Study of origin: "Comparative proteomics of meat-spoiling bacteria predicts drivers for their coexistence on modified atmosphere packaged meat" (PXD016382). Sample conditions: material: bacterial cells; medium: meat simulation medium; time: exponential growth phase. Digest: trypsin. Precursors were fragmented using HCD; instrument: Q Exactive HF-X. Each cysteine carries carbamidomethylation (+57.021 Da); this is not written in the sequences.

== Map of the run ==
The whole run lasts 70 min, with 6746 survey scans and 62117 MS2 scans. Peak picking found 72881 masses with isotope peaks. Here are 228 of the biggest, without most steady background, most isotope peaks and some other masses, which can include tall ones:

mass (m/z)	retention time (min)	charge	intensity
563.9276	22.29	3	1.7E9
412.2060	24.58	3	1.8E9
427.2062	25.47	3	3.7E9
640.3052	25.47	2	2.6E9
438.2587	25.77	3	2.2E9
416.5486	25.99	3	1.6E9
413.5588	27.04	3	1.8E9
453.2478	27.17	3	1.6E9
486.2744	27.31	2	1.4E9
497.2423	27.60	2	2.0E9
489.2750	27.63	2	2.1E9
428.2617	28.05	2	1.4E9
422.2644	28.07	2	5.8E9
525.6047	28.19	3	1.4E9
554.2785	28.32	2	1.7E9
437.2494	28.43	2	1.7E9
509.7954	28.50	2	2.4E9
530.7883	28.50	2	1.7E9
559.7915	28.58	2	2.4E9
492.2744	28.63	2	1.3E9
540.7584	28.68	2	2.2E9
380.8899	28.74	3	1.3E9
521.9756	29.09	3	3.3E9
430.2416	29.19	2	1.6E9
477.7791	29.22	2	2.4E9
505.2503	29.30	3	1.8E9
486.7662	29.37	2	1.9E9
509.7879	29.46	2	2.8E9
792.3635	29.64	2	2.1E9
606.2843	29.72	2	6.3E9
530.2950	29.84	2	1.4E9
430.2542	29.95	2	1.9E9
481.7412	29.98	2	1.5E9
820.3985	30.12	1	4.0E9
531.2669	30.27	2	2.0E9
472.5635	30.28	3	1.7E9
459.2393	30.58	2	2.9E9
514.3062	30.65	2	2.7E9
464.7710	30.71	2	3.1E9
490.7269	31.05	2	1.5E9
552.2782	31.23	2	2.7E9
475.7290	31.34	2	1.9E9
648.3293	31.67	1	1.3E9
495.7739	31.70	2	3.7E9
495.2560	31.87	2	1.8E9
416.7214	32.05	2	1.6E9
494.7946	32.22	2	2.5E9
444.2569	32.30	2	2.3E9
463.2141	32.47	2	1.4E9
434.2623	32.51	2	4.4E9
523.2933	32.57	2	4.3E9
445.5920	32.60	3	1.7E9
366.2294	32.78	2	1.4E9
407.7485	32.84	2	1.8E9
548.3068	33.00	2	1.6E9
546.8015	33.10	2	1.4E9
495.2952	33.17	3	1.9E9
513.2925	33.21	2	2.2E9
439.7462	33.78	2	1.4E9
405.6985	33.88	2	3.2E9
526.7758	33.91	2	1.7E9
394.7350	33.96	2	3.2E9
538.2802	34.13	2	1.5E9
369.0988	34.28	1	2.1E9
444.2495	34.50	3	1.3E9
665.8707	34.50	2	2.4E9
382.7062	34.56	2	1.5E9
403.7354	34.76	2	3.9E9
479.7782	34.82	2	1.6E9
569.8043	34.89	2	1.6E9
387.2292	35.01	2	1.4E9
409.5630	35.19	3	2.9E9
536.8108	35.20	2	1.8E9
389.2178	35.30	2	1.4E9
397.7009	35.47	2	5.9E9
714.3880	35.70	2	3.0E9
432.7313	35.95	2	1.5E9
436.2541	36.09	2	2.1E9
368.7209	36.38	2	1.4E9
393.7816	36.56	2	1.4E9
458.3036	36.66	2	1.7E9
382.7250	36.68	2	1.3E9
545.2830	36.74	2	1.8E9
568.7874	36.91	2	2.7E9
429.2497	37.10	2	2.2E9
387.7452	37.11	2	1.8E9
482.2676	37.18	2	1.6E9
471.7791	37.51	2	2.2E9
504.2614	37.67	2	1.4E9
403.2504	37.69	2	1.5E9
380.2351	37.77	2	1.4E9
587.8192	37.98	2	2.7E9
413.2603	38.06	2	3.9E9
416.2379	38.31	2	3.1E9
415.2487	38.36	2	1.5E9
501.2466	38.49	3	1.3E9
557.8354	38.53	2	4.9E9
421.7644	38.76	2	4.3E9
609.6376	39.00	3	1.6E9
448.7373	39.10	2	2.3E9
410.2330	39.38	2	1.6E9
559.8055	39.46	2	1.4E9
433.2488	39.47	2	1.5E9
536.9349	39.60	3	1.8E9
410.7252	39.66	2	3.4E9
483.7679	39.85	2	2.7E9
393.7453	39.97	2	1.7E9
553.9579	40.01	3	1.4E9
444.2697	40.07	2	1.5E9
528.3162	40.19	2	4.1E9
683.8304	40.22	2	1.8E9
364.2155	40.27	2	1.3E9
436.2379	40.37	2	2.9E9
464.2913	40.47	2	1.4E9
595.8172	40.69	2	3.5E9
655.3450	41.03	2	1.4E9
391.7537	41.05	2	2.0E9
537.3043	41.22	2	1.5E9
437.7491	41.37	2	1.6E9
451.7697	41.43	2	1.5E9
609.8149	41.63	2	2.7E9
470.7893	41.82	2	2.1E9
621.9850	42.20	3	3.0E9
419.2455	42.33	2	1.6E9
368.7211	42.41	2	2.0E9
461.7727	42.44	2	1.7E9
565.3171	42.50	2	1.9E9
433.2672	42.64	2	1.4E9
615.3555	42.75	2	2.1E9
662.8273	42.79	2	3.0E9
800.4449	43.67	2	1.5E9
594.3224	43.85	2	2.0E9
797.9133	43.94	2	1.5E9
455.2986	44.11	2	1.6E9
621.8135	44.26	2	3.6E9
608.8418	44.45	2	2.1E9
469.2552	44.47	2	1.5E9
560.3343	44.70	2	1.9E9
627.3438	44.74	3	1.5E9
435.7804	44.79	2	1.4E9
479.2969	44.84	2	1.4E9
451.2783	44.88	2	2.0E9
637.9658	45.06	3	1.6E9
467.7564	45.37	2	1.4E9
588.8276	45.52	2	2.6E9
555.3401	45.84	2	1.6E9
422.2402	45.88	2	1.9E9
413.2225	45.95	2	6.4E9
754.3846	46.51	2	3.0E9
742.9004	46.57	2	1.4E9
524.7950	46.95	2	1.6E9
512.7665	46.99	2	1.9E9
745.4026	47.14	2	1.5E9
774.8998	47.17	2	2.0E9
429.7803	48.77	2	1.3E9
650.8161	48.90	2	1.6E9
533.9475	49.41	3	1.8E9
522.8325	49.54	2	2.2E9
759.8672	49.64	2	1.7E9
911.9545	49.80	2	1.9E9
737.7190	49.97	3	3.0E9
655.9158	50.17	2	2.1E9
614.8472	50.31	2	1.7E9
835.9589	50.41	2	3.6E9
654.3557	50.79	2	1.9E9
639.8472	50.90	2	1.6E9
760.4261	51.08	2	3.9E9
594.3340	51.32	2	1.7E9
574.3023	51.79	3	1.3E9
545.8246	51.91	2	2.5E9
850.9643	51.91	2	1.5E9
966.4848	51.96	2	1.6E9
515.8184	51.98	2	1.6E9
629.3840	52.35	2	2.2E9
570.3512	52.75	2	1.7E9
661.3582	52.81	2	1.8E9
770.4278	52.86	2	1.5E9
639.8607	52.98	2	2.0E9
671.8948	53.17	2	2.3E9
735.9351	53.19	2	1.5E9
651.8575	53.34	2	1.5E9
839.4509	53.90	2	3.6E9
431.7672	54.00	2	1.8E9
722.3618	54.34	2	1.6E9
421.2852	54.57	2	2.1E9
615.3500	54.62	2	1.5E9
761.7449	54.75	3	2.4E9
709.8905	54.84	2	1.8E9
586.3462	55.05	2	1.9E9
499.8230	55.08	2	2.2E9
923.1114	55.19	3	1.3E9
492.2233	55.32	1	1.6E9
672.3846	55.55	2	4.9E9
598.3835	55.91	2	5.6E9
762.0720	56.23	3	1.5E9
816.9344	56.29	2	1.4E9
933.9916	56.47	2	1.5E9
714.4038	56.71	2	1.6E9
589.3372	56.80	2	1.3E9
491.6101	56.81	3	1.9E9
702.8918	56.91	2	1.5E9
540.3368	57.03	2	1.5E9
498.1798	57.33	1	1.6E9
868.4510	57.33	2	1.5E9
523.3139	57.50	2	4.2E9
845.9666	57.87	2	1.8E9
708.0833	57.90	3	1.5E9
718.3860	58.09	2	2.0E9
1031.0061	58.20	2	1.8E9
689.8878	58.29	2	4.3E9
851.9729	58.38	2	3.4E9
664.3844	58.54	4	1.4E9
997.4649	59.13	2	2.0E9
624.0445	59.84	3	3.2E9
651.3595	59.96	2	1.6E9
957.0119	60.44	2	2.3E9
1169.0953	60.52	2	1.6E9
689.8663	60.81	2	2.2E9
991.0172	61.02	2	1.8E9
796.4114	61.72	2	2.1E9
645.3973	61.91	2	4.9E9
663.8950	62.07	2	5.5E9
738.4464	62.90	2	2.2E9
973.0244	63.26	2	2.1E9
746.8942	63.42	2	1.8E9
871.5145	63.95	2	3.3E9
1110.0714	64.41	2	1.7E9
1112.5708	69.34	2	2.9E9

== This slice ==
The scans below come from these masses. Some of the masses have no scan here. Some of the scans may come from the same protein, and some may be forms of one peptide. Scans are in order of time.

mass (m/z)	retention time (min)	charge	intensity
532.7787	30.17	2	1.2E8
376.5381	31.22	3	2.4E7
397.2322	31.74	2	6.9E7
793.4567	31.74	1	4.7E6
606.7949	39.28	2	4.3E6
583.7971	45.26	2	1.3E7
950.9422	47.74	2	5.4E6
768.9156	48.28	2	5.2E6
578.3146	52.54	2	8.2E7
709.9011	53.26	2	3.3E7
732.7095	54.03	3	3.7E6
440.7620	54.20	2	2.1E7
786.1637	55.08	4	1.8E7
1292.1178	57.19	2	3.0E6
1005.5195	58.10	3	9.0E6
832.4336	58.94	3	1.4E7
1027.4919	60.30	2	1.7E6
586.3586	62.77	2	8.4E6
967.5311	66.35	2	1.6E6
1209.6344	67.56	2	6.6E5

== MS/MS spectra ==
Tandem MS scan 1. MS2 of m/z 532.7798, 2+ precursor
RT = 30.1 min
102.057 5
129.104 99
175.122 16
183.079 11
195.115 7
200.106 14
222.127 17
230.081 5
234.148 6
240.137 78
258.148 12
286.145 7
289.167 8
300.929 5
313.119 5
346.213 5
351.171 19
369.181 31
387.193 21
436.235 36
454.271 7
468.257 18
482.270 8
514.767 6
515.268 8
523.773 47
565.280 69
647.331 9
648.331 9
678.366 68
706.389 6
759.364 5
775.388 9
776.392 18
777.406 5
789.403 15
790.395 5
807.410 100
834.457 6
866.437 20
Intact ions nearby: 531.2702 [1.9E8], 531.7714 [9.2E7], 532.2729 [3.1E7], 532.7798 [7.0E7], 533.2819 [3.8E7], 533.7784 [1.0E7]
Assigned peaks: 175.122: y1 +R | 289.167: y2 +N | 436.235: y3 +F | 565.280: y4 +E | 678.366: y5 +I | 807.410: y6 +E | 468.257: y7²⁺ +K | 258.148: b2 +EK | 387.193: b3 +E | 776.392: b6 +IEF | 789.403: y6-H2O | 240.137: b2-H2O | 369.181: b3-H2O | 482.270: b4-H2O | 759.364: b6-NH3 | 102.057: a1 | 523.773: precursor-H2O²⁺
Top candidate: EKEIEFNR
Reliability: almost certain

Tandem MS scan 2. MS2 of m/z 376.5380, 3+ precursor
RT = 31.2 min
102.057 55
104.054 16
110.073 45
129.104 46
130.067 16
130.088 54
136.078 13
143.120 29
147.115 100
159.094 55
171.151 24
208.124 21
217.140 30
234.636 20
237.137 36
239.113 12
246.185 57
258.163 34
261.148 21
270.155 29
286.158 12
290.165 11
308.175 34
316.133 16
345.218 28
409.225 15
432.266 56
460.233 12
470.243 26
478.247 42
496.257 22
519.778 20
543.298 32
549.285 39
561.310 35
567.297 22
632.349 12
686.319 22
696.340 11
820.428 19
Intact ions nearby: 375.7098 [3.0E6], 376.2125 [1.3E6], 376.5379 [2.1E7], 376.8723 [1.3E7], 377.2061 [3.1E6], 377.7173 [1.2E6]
Assigned peaks: 147.115: y1 +K | 246.185: y2 +V | 432.266: y3 +W | 561.310: y4 +E | 632.349: y5 +A | 820.428: y7 +TS | 308.175: b3 +AVH | 409.225: b4 +T | 496.257: b5 +S | 567.297: b6 +A | 696.340: b7 +E | 129.104: y1-H2O | 130.088: y1-NH3 | 208.124: y3-NH3²⁺ | 543.298: y4-H2O | 470.243: y8-H2O²⁺ | 519.778: y9-H2O²⁺ | 290.165: b3-H2O | 478.247: b5-H2O | 549.285: b6-H2O | 143.120: a2 | 237.137: internal VH | 258.163: internal WV-CO | 286.158: internal WV | 316.133: internal EW | 102.057: E immonium | 110.073: H immonium | 159.094: W immonium
Top candidate: AVHTSAEWVK
Reliability: almost certain

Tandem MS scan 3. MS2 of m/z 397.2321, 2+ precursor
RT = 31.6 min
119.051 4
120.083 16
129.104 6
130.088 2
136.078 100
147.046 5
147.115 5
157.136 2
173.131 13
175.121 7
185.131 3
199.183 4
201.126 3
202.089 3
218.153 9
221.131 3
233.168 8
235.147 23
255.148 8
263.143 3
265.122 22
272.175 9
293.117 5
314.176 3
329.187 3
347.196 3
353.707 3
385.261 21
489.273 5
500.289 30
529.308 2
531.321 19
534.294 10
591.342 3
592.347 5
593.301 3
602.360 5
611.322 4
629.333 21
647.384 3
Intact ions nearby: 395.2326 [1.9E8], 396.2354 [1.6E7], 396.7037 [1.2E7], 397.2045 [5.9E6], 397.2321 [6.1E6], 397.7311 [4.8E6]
Assigned peaks: 147.115: y1 +K | 218.153: y2 +A | 347.196: y3 +E | 531.321: y5 +AI | 263.143: b2 +YV | 129.104: y1-H2O | 130.088: y1-NH3 | 201.126: y2-NH3 | 329.187: y3-H2O | 629.333: b6-H2O | 235.147: a2 | 157.136: internal AI-CO | 185.131: internal AI | 314.176: internal AIE | 136.078: Y immonium
Top candidate: YVAIEAK
Reliability: highly likely

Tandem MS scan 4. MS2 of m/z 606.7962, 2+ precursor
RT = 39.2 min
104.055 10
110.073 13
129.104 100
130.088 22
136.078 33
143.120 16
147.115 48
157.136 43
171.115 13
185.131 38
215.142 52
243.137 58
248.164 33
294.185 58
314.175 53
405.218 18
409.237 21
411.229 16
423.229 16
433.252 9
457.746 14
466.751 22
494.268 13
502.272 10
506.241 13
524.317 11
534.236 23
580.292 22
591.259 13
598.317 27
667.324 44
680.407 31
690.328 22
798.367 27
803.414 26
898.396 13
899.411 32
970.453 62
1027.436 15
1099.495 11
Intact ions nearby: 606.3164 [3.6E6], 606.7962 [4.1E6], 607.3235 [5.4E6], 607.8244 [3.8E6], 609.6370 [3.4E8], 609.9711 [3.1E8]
Assigned peaks: 580.292: y5 | 667.324: y6 +S | 798.367: y7 +M | 899.411: y8 +T | 970.453: y9 +A | 1099.495: y10 +E | 243.137: b2 +IE | 314.175: b3 +A | 506.241: y4-NH3 | 215.142: a2 | 104.055: M immonium
Top candidate: IEATMSGFNSR
Reliability: almost certain

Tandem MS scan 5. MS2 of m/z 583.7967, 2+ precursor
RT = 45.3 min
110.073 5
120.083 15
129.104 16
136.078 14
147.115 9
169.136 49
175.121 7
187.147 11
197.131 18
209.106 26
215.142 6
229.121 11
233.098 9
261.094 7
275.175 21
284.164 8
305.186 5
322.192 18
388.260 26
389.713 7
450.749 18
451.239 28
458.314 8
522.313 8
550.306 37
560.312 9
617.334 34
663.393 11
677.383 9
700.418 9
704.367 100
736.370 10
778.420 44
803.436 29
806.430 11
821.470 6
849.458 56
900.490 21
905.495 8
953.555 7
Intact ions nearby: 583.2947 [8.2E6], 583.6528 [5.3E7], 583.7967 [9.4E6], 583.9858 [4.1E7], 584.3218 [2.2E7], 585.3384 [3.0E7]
Assigned peaks: 147.115: y1 +K | 305.186: y3 +TG | 136.078: Y immonium
Top candidate: QDLNDYLTGK
Reliability: about even
Alternative assignments: EMVENFIQR selected as M+1 [less likely]

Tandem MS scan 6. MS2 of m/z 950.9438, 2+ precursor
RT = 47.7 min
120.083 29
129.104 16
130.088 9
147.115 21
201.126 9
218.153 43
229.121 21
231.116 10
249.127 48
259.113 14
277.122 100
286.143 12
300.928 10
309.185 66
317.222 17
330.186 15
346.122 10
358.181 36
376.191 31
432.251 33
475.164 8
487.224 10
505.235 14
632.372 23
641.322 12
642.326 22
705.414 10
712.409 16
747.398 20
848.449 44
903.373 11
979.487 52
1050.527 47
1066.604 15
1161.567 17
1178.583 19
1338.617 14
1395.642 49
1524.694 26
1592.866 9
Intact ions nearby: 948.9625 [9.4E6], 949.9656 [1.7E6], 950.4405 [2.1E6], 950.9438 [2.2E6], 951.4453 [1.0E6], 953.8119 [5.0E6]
Assigned peaks: 147.115: y1 +K | 218.153: y2 +A | 317.222: y3 +V | 432.251: y4 +D | 632.372: y6 +SI | 747.398: y7 +D | 848.449: y8 +T | 979.487: y9 +M | 1050.527: y10 +A | 1178.583: y11 +Q | 1338.617: y12 +C | 1395.642: y13 +G | 1524.694: y14 +E | 277.122: b2 +EF | 376.191: b3 +V | 505.235: b4 +E | 129.104: y1-H2O | 130.088: y1-NH3 | 201.126: y2-NH3 | 1161.567: y11-NH3 | 259.113: b2-H2O | 358.181: b3-H2O | 487.224: b4-H2O | 903.373: b8-H2O | 249.127: a2 | 229.121: internal VE | 286.143: internal VEG | 346.122: internal GCQ | 475.164: internal EGCQ | 120.083: F immonium
Top candidate: EFVEGCQAMTDSIDVAK selected as M+1
Reliability: almost certain

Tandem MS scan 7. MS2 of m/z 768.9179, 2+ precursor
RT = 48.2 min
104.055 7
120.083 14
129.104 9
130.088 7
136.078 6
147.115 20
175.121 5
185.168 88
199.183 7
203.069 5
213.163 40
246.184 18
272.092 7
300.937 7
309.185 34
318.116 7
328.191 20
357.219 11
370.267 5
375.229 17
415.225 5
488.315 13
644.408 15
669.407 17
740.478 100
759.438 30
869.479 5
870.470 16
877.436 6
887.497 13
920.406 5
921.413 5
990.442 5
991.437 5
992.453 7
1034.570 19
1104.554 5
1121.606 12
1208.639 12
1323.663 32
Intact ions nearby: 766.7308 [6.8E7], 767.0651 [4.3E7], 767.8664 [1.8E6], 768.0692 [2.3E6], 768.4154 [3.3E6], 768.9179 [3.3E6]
Assigned peaks: 147.115: y1 +K | 246.184: y2 +V | 375.229: y3 +E | 488.315: y4 +I | 644.408: y6 +GV | 759.438: y7 +N[Deamidated] | 887.497: y8 +Q | 1034.570: y9 +F | 1121.606: y10 +S | 1208.639: y11 +S | 1323.663: y12 +D | 213.163: b2 +LV | 328.191: b3 +D | 415.225: b4 +S | 129.104: y1-H2O | 130.088: y1-NH3 | 357.219: y3-H2O | 869.479: y8-H2O | 870.470: y8-NH3 | 185.168: a2 | 203.069: internal DS | 120.083: F immonium
Top candidate: LVDSSFQN[Deamidated]GVIEVK selected as M+1
Reliability: highly likely

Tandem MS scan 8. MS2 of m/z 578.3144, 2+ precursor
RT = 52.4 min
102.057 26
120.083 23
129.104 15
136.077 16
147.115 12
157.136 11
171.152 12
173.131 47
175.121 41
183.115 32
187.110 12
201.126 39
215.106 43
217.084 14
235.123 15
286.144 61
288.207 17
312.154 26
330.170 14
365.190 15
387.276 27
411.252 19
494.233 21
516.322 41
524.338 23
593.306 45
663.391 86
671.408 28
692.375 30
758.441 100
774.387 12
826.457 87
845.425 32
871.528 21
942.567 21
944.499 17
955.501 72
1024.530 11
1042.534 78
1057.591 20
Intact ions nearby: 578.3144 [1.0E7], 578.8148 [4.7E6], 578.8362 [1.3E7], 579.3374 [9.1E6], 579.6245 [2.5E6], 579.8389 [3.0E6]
Assigned peaks: 175.121: y1 +R | 288.207: y2 +L | 387.276: y3 +V | 516.322: y4 +E | 663.391: y5 +F | 826.457: y6 +Y | 955.501: y7 +E | 1042.534: y8 +S | 201.126: b2 +LS | 330.170: b3 +E | 1024.530: y8-H2O | 183.115: b2-H2O | 173.131: a2 | 217.084: internal SE | 102.057: E immonium | 120.083: F immonium | 136.077: Y immonium
Top candidate: LSEYFEVLR
Reliability: almost certain
Probably mixed in: VDALSFIVHR [z=2] - 215.106: b2 | 286.144: b3 | 411.252: y3 | 524.338: y4 | 671.408: y5 | 758.441: y6 | 871.528: y7 | 942.567: y8 | 1057.591: y9

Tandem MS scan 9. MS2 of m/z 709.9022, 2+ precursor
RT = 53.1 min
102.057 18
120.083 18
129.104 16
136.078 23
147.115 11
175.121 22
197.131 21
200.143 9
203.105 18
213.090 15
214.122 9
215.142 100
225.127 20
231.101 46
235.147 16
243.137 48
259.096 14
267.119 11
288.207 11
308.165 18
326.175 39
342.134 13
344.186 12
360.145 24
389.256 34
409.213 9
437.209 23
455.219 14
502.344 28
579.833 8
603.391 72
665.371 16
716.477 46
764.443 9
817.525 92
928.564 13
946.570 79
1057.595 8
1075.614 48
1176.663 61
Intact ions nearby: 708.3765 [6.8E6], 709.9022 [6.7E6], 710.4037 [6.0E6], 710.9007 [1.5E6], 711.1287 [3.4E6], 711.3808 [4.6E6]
Assigned peaks: 175.121: y1 +R | 288.207: y2 +I | 389.256: y3 +T | 502.344: y4 +L | 603.391: y5 +T | 716.477: y6 +L | 817.525: y7 +T | 946.570: y8 +E | 1075.614: y9 +E | 1176.663: y10 +T | 243.137: b2 +EL | 344.186: b3 +T | 928.564: y8-H2O | 1057.595: y9-H2O | 579.833: y10-H2O²⁺ | 225.127: b2-H2O | 326.175: b3-H2O | 455.219: b4-H2O | 102.057: a1 | 215.142: a2 | 203.105: internal TE-CO | 213.090: internal TE-H2O | 231.101: internal TE | 259.096: internal EE | 342.134: internal TEE-H2O | 360.145: internal TEE
Top candidate: ELTEETLTLTIR
Reliability: almost certain

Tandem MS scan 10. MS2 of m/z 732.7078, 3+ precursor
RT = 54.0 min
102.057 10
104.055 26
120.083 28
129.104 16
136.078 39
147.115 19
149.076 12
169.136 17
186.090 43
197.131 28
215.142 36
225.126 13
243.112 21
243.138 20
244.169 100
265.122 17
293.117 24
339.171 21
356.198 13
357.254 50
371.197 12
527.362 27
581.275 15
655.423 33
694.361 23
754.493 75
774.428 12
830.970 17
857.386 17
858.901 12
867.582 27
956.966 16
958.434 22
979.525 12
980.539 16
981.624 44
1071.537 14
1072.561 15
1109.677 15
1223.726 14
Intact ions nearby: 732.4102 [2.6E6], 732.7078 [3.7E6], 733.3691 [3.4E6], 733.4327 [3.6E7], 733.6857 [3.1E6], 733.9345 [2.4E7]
Assigned peaks: nothing assigned
Top candidate: unknown

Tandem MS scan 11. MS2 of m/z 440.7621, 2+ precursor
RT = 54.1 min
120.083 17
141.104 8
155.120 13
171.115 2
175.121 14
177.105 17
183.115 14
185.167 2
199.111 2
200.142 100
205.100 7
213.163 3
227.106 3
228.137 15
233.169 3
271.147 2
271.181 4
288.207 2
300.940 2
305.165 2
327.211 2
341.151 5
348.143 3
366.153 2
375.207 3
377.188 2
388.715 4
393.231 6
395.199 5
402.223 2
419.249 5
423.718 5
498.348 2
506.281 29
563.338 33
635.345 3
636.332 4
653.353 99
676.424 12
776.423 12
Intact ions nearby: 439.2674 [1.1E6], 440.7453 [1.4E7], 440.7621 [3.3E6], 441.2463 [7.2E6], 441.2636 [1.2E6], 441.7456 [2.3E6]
Assigned peaks: 175.121: y1 +R | 393.231: y3 +AF | 563.338: y5 +GI | 676.424: y6 +I | 205.100: b2 +GF | 375.207: b4 +IG | 305.165: y2-NH3 | 177.105: a2 | 120.083: F immonium
Top candidate: GFIGIAFR
Reliability: almost certain

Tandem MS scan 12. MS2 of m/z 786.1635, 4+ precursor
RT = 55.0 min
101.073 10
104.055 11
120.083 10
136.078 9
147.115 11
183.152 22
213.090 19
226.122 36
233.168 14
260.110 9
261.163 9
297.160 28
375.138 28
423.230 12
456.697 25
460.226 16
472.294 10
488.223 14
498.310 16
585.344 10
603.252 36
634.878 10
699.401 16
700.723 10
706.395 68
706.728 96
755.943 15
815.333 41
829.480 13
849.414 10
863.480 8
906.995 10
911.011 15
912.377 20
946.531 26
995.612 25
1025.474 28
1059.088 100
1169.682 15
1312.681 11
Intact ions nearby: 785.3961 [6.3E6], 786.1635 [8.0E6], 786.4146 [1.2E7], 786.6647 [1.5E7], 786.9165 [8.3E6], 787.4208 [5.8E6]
Assigned peaks: 147.115: y1 +K | 995.612: y9 | 498.310: y9²⁺ | 1169.682: y11 +SS | 585.344: y11²⁺ | 634.878: y12²⁺ +V | 699.401: y13²⁺ +E | 755.943: y14²⁺ +L | 829.480: y15²⁺ +F | 911.011: y16²⁺ +Y | 946.531: y17²⁺ +A | 1059.088: y19²⁺ +PQ | 706.395: y19³⁺ | 375.138: b3 +MDQ | 488.223: b4 +I | 603.252: b5 +D | 815.333: b7 +PD | 1025.474: b9 +PI | 460.226: a4 | 213.090: internal DP | 226.122: internal PQ | 233.168: internal FL-CO | 261.163: internal FL | 297.160: internal PQA | 423.230: internal PDPI | 101.073: Q immonium | 104.055: M immonium | 120.083: F immonium | 136.078: Y immonium | 706.728: y19³⁺ M+1
Top candidate: MDQIDPDPIPQAYFLEVSSPGAERPLKK
Reliability: almost certain

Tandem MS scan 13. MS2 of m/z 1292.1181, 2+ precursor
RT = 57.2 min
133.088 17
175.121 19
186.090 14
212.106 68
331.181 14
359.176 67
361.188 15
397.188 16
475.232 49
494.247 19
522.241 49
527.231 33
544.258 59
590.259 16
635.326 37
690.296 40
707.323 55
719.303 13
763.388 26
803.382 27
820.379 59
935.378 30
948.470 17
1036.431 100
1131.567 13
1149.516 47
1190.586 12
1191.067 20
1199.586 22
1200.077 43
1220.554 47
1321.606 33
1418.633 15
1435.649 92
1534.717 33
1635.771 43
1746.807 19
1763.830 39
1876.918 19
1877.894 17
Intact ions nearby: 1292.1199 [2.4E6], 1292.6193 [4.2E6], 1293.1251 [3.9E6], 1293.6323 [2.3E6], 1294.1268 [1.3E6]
Assigned peaks: 175.121: y1 +R | 361.188: y3 +GE | 475.232: y4 +N | 590.259: y5 +D | 719.303: y6 +E | 935.378: y8 +DT | 1036.431: y9 +T | 1149.516: y10 +I | 1220.554: y11 +A | 1321.606: y12 +T | 1435.649: y13 +N | 1534.717: y14 +V | 1635.771: y15 +T | 1763.830: y16 +Q | 1876.918: y17 +I | 1199.586: y21²⁺ | 186.090: b2 +AN | 397.188: b4 +PN | 544.258: b5 +F | 707.323: b6 +Y | 948.470: b8 +IQ | 1418.633: y13-NH3 | 1746.807: y16-NH3 | 1191.067: y21-NH3²⁺ | 527.231: b5-NH3 | 690.296: b6-NH3 | 803.382: b7-NH3 | 1131.567: b10-NH3 | 212.106: internal NP | 359.176: internal PNF | 522.241: internal PNFY | 635.326: internal PNFYI | 763.388: internal PNFYIQ
Top candidate: ANPNFYIQTVNTAITDTEDNGER
Reliability: almost certain

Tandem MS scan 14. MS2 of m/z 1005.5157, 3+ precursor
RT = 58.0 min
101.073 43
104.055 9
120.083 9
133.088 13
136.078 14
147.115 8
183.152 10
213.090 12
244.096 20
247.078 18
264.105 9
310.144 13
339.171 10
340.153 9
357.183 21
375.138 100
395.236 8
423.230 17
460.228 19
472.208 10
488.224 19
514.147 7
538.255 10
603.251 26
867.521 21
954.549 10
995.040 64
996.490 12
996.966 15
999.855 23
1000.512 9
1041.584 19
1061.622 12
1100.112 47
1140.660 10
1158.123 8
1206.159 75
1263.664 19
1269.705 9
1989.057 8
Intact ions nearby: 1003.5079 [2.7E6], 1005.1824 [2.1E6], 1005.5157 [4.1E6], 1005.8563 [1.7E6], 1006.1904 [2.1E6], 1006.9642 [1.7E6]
Assigned peaks: 147.115: y1 +K | 867.521: y8 | 954.549: y9 +S | 1041.584: y10 +S | 1140.660: y11 +V | 1269.705: y12 +E | 1989.057: y18 | 995.040: y18²⁺ | 1100.112: y20²⁺ +PI | 1206.159: y22²⁺ +PD | 1263.664: y23²⁺ +D | 247.078: b2 +MD | 375.138: b3 +Q | 488.224: b4 +I | 603.251: b5 +D | 460.228: a4 | 213.090: internal DP | 244.096: internal DQ | 310.144: internal PDP | 357.183: internal DQI | 423.230: internal PDPI | 472.208: internal DQID | 101.073: Q immonium | 104.055: M immonium | 120.083: F immonium | 136.078: Y immonium
Top candidate: MDQIDPDPIPQAYFLEVSSPGAERPLK selected as M+1
Reliability: highly likely

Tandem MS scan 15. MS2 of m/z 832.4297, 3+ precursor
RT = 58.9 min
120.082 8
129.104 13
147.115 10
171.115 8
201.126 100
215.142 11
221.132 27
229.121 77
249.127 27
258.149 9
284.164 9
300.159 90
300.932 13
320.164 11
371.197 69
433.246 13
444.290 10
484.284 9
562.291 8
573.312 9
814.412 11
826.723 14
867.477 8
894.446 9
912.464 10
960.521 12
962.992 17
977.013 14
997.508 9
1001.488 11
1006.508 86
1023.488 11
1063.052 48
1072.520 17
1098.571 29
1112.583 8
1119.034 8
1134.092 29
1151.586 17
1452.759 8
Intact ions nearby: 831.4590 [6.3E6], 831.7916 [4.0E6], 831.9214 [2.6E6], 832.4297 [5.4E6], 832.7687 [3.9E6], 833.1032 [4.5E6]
Assigned peaks: 147.115: y1 +K | 433.246: y4 +GTQ | 562.291: y5 +E | 894.446: y8 +NFA | 1023.488: y9 +E | 1151.586: y10 +K | 1452.759: y13 +STI | 912.464: y16²⁺ +EEL | 962.992: y17²⁺ +T | 1006.508: y18²⁺ +S | 1063.052: y19²⁺ +I | 1098.571: y20²⁺ +A | 1134.092: y21²⁺ +A | 229.121: b2 +DL | 300.159: b3 +A | 371.197: b4 +A | 484.284: b5 +I | 129.104: y1-H2O | 258.149: y2-NH3 | 997.508: y18-H2O²⁺ | 201.126: a2 | 215.142: internal TI | 120.082: F immonium
Top candidate: DLAAISTEELSTIKENFAEGTQK
Reliability: almost certain

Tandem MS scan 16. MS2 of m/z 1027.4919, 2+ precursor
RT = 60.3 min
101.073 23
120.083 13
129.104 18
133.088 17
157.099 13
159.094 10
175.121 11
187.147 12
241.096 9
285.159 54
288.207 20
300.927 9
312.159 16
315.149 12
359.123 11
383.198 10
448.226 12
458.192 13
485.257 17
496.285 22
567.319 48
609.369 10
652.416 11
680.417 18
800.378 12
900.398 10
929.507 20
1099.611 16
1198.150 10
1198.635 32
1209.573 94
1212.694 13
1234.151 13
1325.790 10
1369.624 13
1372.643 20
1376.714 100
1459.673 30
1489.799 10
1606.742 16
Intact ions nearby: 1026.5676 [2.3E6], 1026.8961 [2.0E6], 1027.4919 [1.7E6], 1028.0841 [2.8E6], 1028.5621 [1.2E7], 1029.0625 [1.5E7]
Assigned peaks: 175.121: y1 +R | 485.257: y3 +YF | 1209.573: y9 | 1372.643: y10 +Y | 1459.673: y11 +S | 1606.742: y12 +F | 157.099: b2 +GV | 285.159: b3 +Q | 448.226: b4 +Y | 129.104: a2 | 101.073: Q immonium | 120.083: F immonium
Top candidate: GVQYFSYPTYTFDYFR
Reliability: highly likely

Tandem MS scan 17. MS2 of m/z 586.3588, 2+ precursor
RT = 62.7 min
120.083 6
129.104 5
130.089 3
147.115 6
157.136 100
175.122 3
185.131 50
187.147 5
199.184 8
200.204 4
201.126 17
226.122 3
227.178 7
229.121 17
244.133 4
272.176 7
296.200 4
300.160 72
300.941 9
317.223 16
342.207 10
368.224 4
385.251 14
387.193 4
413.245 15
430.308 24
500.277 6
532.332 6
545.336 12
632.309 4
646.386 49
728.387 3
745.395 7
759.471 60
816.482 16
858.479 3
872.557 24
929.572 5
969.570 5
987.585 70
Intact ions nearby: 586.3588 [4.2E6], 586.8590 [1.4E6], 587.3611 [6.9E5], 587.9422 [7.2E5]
Assigned peaks: 147.115: y1 +K | 317.223: y3 +GL | 430.308: y4 +L | 545.336: y5 +D | 646.386: y6 +T | 759.471: y7 +L | 872.557: y8 +L | 987.585: y9 +D | 185.131: b2 +AL | 300.160: b3 +D | 413.245: b4 +L | 129.104: y1-H2O | 130.089: y1-NH3 | 969.570: y9-H2O | 157.136: a2 | 385.251: a4 | 199.184: internal LL-CO | 201.126: internal LD-CO | 227.178: internal LL | 229.121: internal LD | 342.207: internal LDL | 387.193: internal TDLG
Top candidate: ALDLLTDLGLK
Reliability: almost certain

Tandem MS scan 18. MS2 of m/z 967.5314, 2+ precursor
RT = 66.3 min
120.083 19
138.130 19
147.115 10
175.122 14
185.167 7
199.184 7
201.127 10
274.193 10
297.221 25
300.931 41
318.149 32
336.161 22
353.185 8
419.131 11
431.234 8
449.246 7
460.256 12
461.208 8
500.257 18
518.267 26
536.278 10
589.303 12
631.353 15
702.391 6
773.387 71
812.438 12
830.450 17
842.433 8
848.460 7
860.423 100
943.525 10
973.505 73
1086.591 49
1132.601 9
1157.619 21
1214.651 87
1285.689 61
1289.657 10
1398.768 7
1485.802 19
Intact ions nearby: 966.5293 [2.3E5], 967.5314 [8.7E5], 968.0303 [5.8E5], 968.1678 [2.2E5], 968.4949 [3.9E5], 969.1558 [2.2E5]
Assigned peaks: 175.122: y1 +R | 274.193: y2 +V | 460.256: y4 +GE | 589.303: y5 +E | 773.387: y7 +PS | 860.423: y8 +S | 973.505: y9 +L | 1086.591: y10 +L | 1157.619: y11 +A | 1214.651: y12 +G | 1285.689: y13 +A | 1398.768: y14 +I | 1485.802: y15 +S | 336.161: b3 +STF | 449.246: b4 +L | 536.278: b5 +S | 848.460: b9 | 318.149: b3-H2O | 431.234: b4-H2O | 518.267: b5-H2O | 631.353: b6-H2O | 702.391: b7-H2O | 830.450: b9-H2O | 943.525: b10-H2O | 201.127: internal LS | 120.083: F immonium
Top candidate: STFLSIAGALLSPSEGEVR
Reliability: almost certain

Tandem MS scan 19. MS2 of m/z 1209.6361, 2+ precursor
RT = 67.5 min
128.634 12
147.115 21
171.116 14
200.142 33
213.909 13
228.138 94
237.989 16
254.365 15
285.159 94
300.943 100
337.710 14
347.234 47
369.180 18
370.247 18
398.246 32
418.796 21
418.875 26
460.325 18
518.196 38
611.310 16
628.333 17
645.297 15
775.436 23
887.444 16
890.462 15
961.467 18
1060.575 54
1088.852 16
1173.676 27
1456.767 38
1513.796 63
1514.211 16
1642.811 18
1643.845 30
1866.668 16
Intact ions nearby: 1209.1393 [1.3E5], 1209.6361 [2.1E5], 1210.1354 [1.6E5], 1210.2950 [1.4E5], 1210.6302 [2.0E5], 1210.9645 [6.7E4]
Assigned peaks: 147.115: y1 +K | 347.234: y3 +SL | 460.325: y4 +I | 775.436: y6 +EW | 890.462: y7 +D | 1060.575: y9 +GL | 1173.676: y10 +I | 1456.767: y13 +PAD | 1513.796: y14 +G | 228.138: b2 +NL | 285.159: b3 +G | 398.246: b4 +I | 628.333: b6 +TE | 961.467: b9 +FEG | 1642.811: b16 | 611.310: b6-NH3 | 200.142: a2 | 370.247: a4
Top candidate: NLGITEFEGPADIGLDEWISLK selected as M+1
Reliability: almost certain

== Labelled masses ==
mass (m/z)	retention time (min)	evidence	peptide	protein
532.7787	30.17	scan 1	EKEIEFNR	rimP
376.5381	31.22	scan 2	AVHTSAEWVK	3-keto-disaccharide hydrolase domain-containing protein (A0AAW8R6H9)
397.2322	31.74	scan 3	YVAIEAK	Chemotaxis protein (A0AAW8R5T8)
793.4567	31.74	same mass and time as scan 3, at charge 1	YVAIEAK	Chemotaxis protein (A0AAW8R5T8)
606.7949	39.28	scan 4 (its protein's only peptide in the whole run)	IEATMSGFNSR	GNAT family N-acetyltransferase (A0AAW8R9Y5) (rests on one peptide)
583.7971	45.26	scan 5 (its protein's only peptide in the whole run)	QDLNDYLTGK (uncertain)	Antirepressor (A0A5F0MQC7), if the peptide is right (rests on one peptide)
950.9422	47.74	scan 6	EFVEGCQAMTDSIDVAK selected as M+1	Chemotaxis protein (A0AAW8R5T8)
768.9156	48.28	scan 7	LVDSSFQN[Deamidated]GVIEVK selected as M+1	3-keto-disaccharide hydrolase domain-containing protein (A0AAW8R6H9)
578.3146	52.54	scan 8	LSEYFEVLR	Chemotaxis protein (A0AAW8R5T8)
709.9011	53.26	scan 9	ELTEETLTLTIR	rimP
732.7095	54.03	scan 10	unlabelled	-
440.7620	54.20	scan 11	GFIGIAFR	3-keto-disaccharide hydrolase domain-containing protein (A0AAW8R6H9)
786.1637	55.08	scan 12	MDQIDPDPIPQAYFLEVSSPGAERPLKK	rimP
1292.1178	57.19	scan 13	ANPNFYIQTVNTAITDTEDNGER	Chemotaxis protein (A0AAW8R5T8)
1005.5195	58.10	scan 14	MDQIDPDPIPQAYFLEVSSPGAERPLK selected as M+1	rimP
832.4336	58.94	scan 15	DLAAISTEELSTIKENFAEGTQK	Chemotaxis protein (A0AAW8R5T8)
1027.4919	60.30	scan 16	GVQYFSYPTYTFDYFR	3-keto-disaccharide hydrolase domain-containing protein (A0AAW8R6H9)
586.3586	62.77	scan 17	ALDLLTDLGLK	ABC transporter ATP-binding protein (A0AAW8REE0)
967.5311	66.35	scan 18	STFLSIAGALLSPSEGEVR	ABC transporter ATP-binding protein (A0AAW8REE0)
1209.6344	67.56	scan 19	NLGITEFEGPADIGLDEWISLK selected as M+1	3-keto-disaccharide hydrolase domain-containing protein (A0AAW8R6H9)

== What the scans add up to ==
- Scans 1, 9, 12 and 14: 4 peptides of Ribosome maturation factor RimP (rimP, A0A2R7ZZR7). These scans cover residues 63-90, 122-133 and 138-145 of its 157 residues.
- Scans 2, 7, 11, 16 and 19: 5 peptides of 3-keto-disaccharide hydrolase domain-containing protein (MX635_00625, A0AAW8R6H9). These scans cover residues 9-18, 44-57, 72-79 and 108-145 of its 201 residues.
- Scans 3, 6, 8, 13 and 15: 5 peptides of Chemotaxis protein (MX635_01185, A0AAW8R5T8). These scans cover residues 3-34, 41-70 and 93-109 of its 143 residues.
- Scans 17 and 18: 2 peptides of ABC transporter ATP-binding protein (MX635_10685, A0AAW8REE0). These scans cover residues 48-66 and 124-134 of its 224 residues.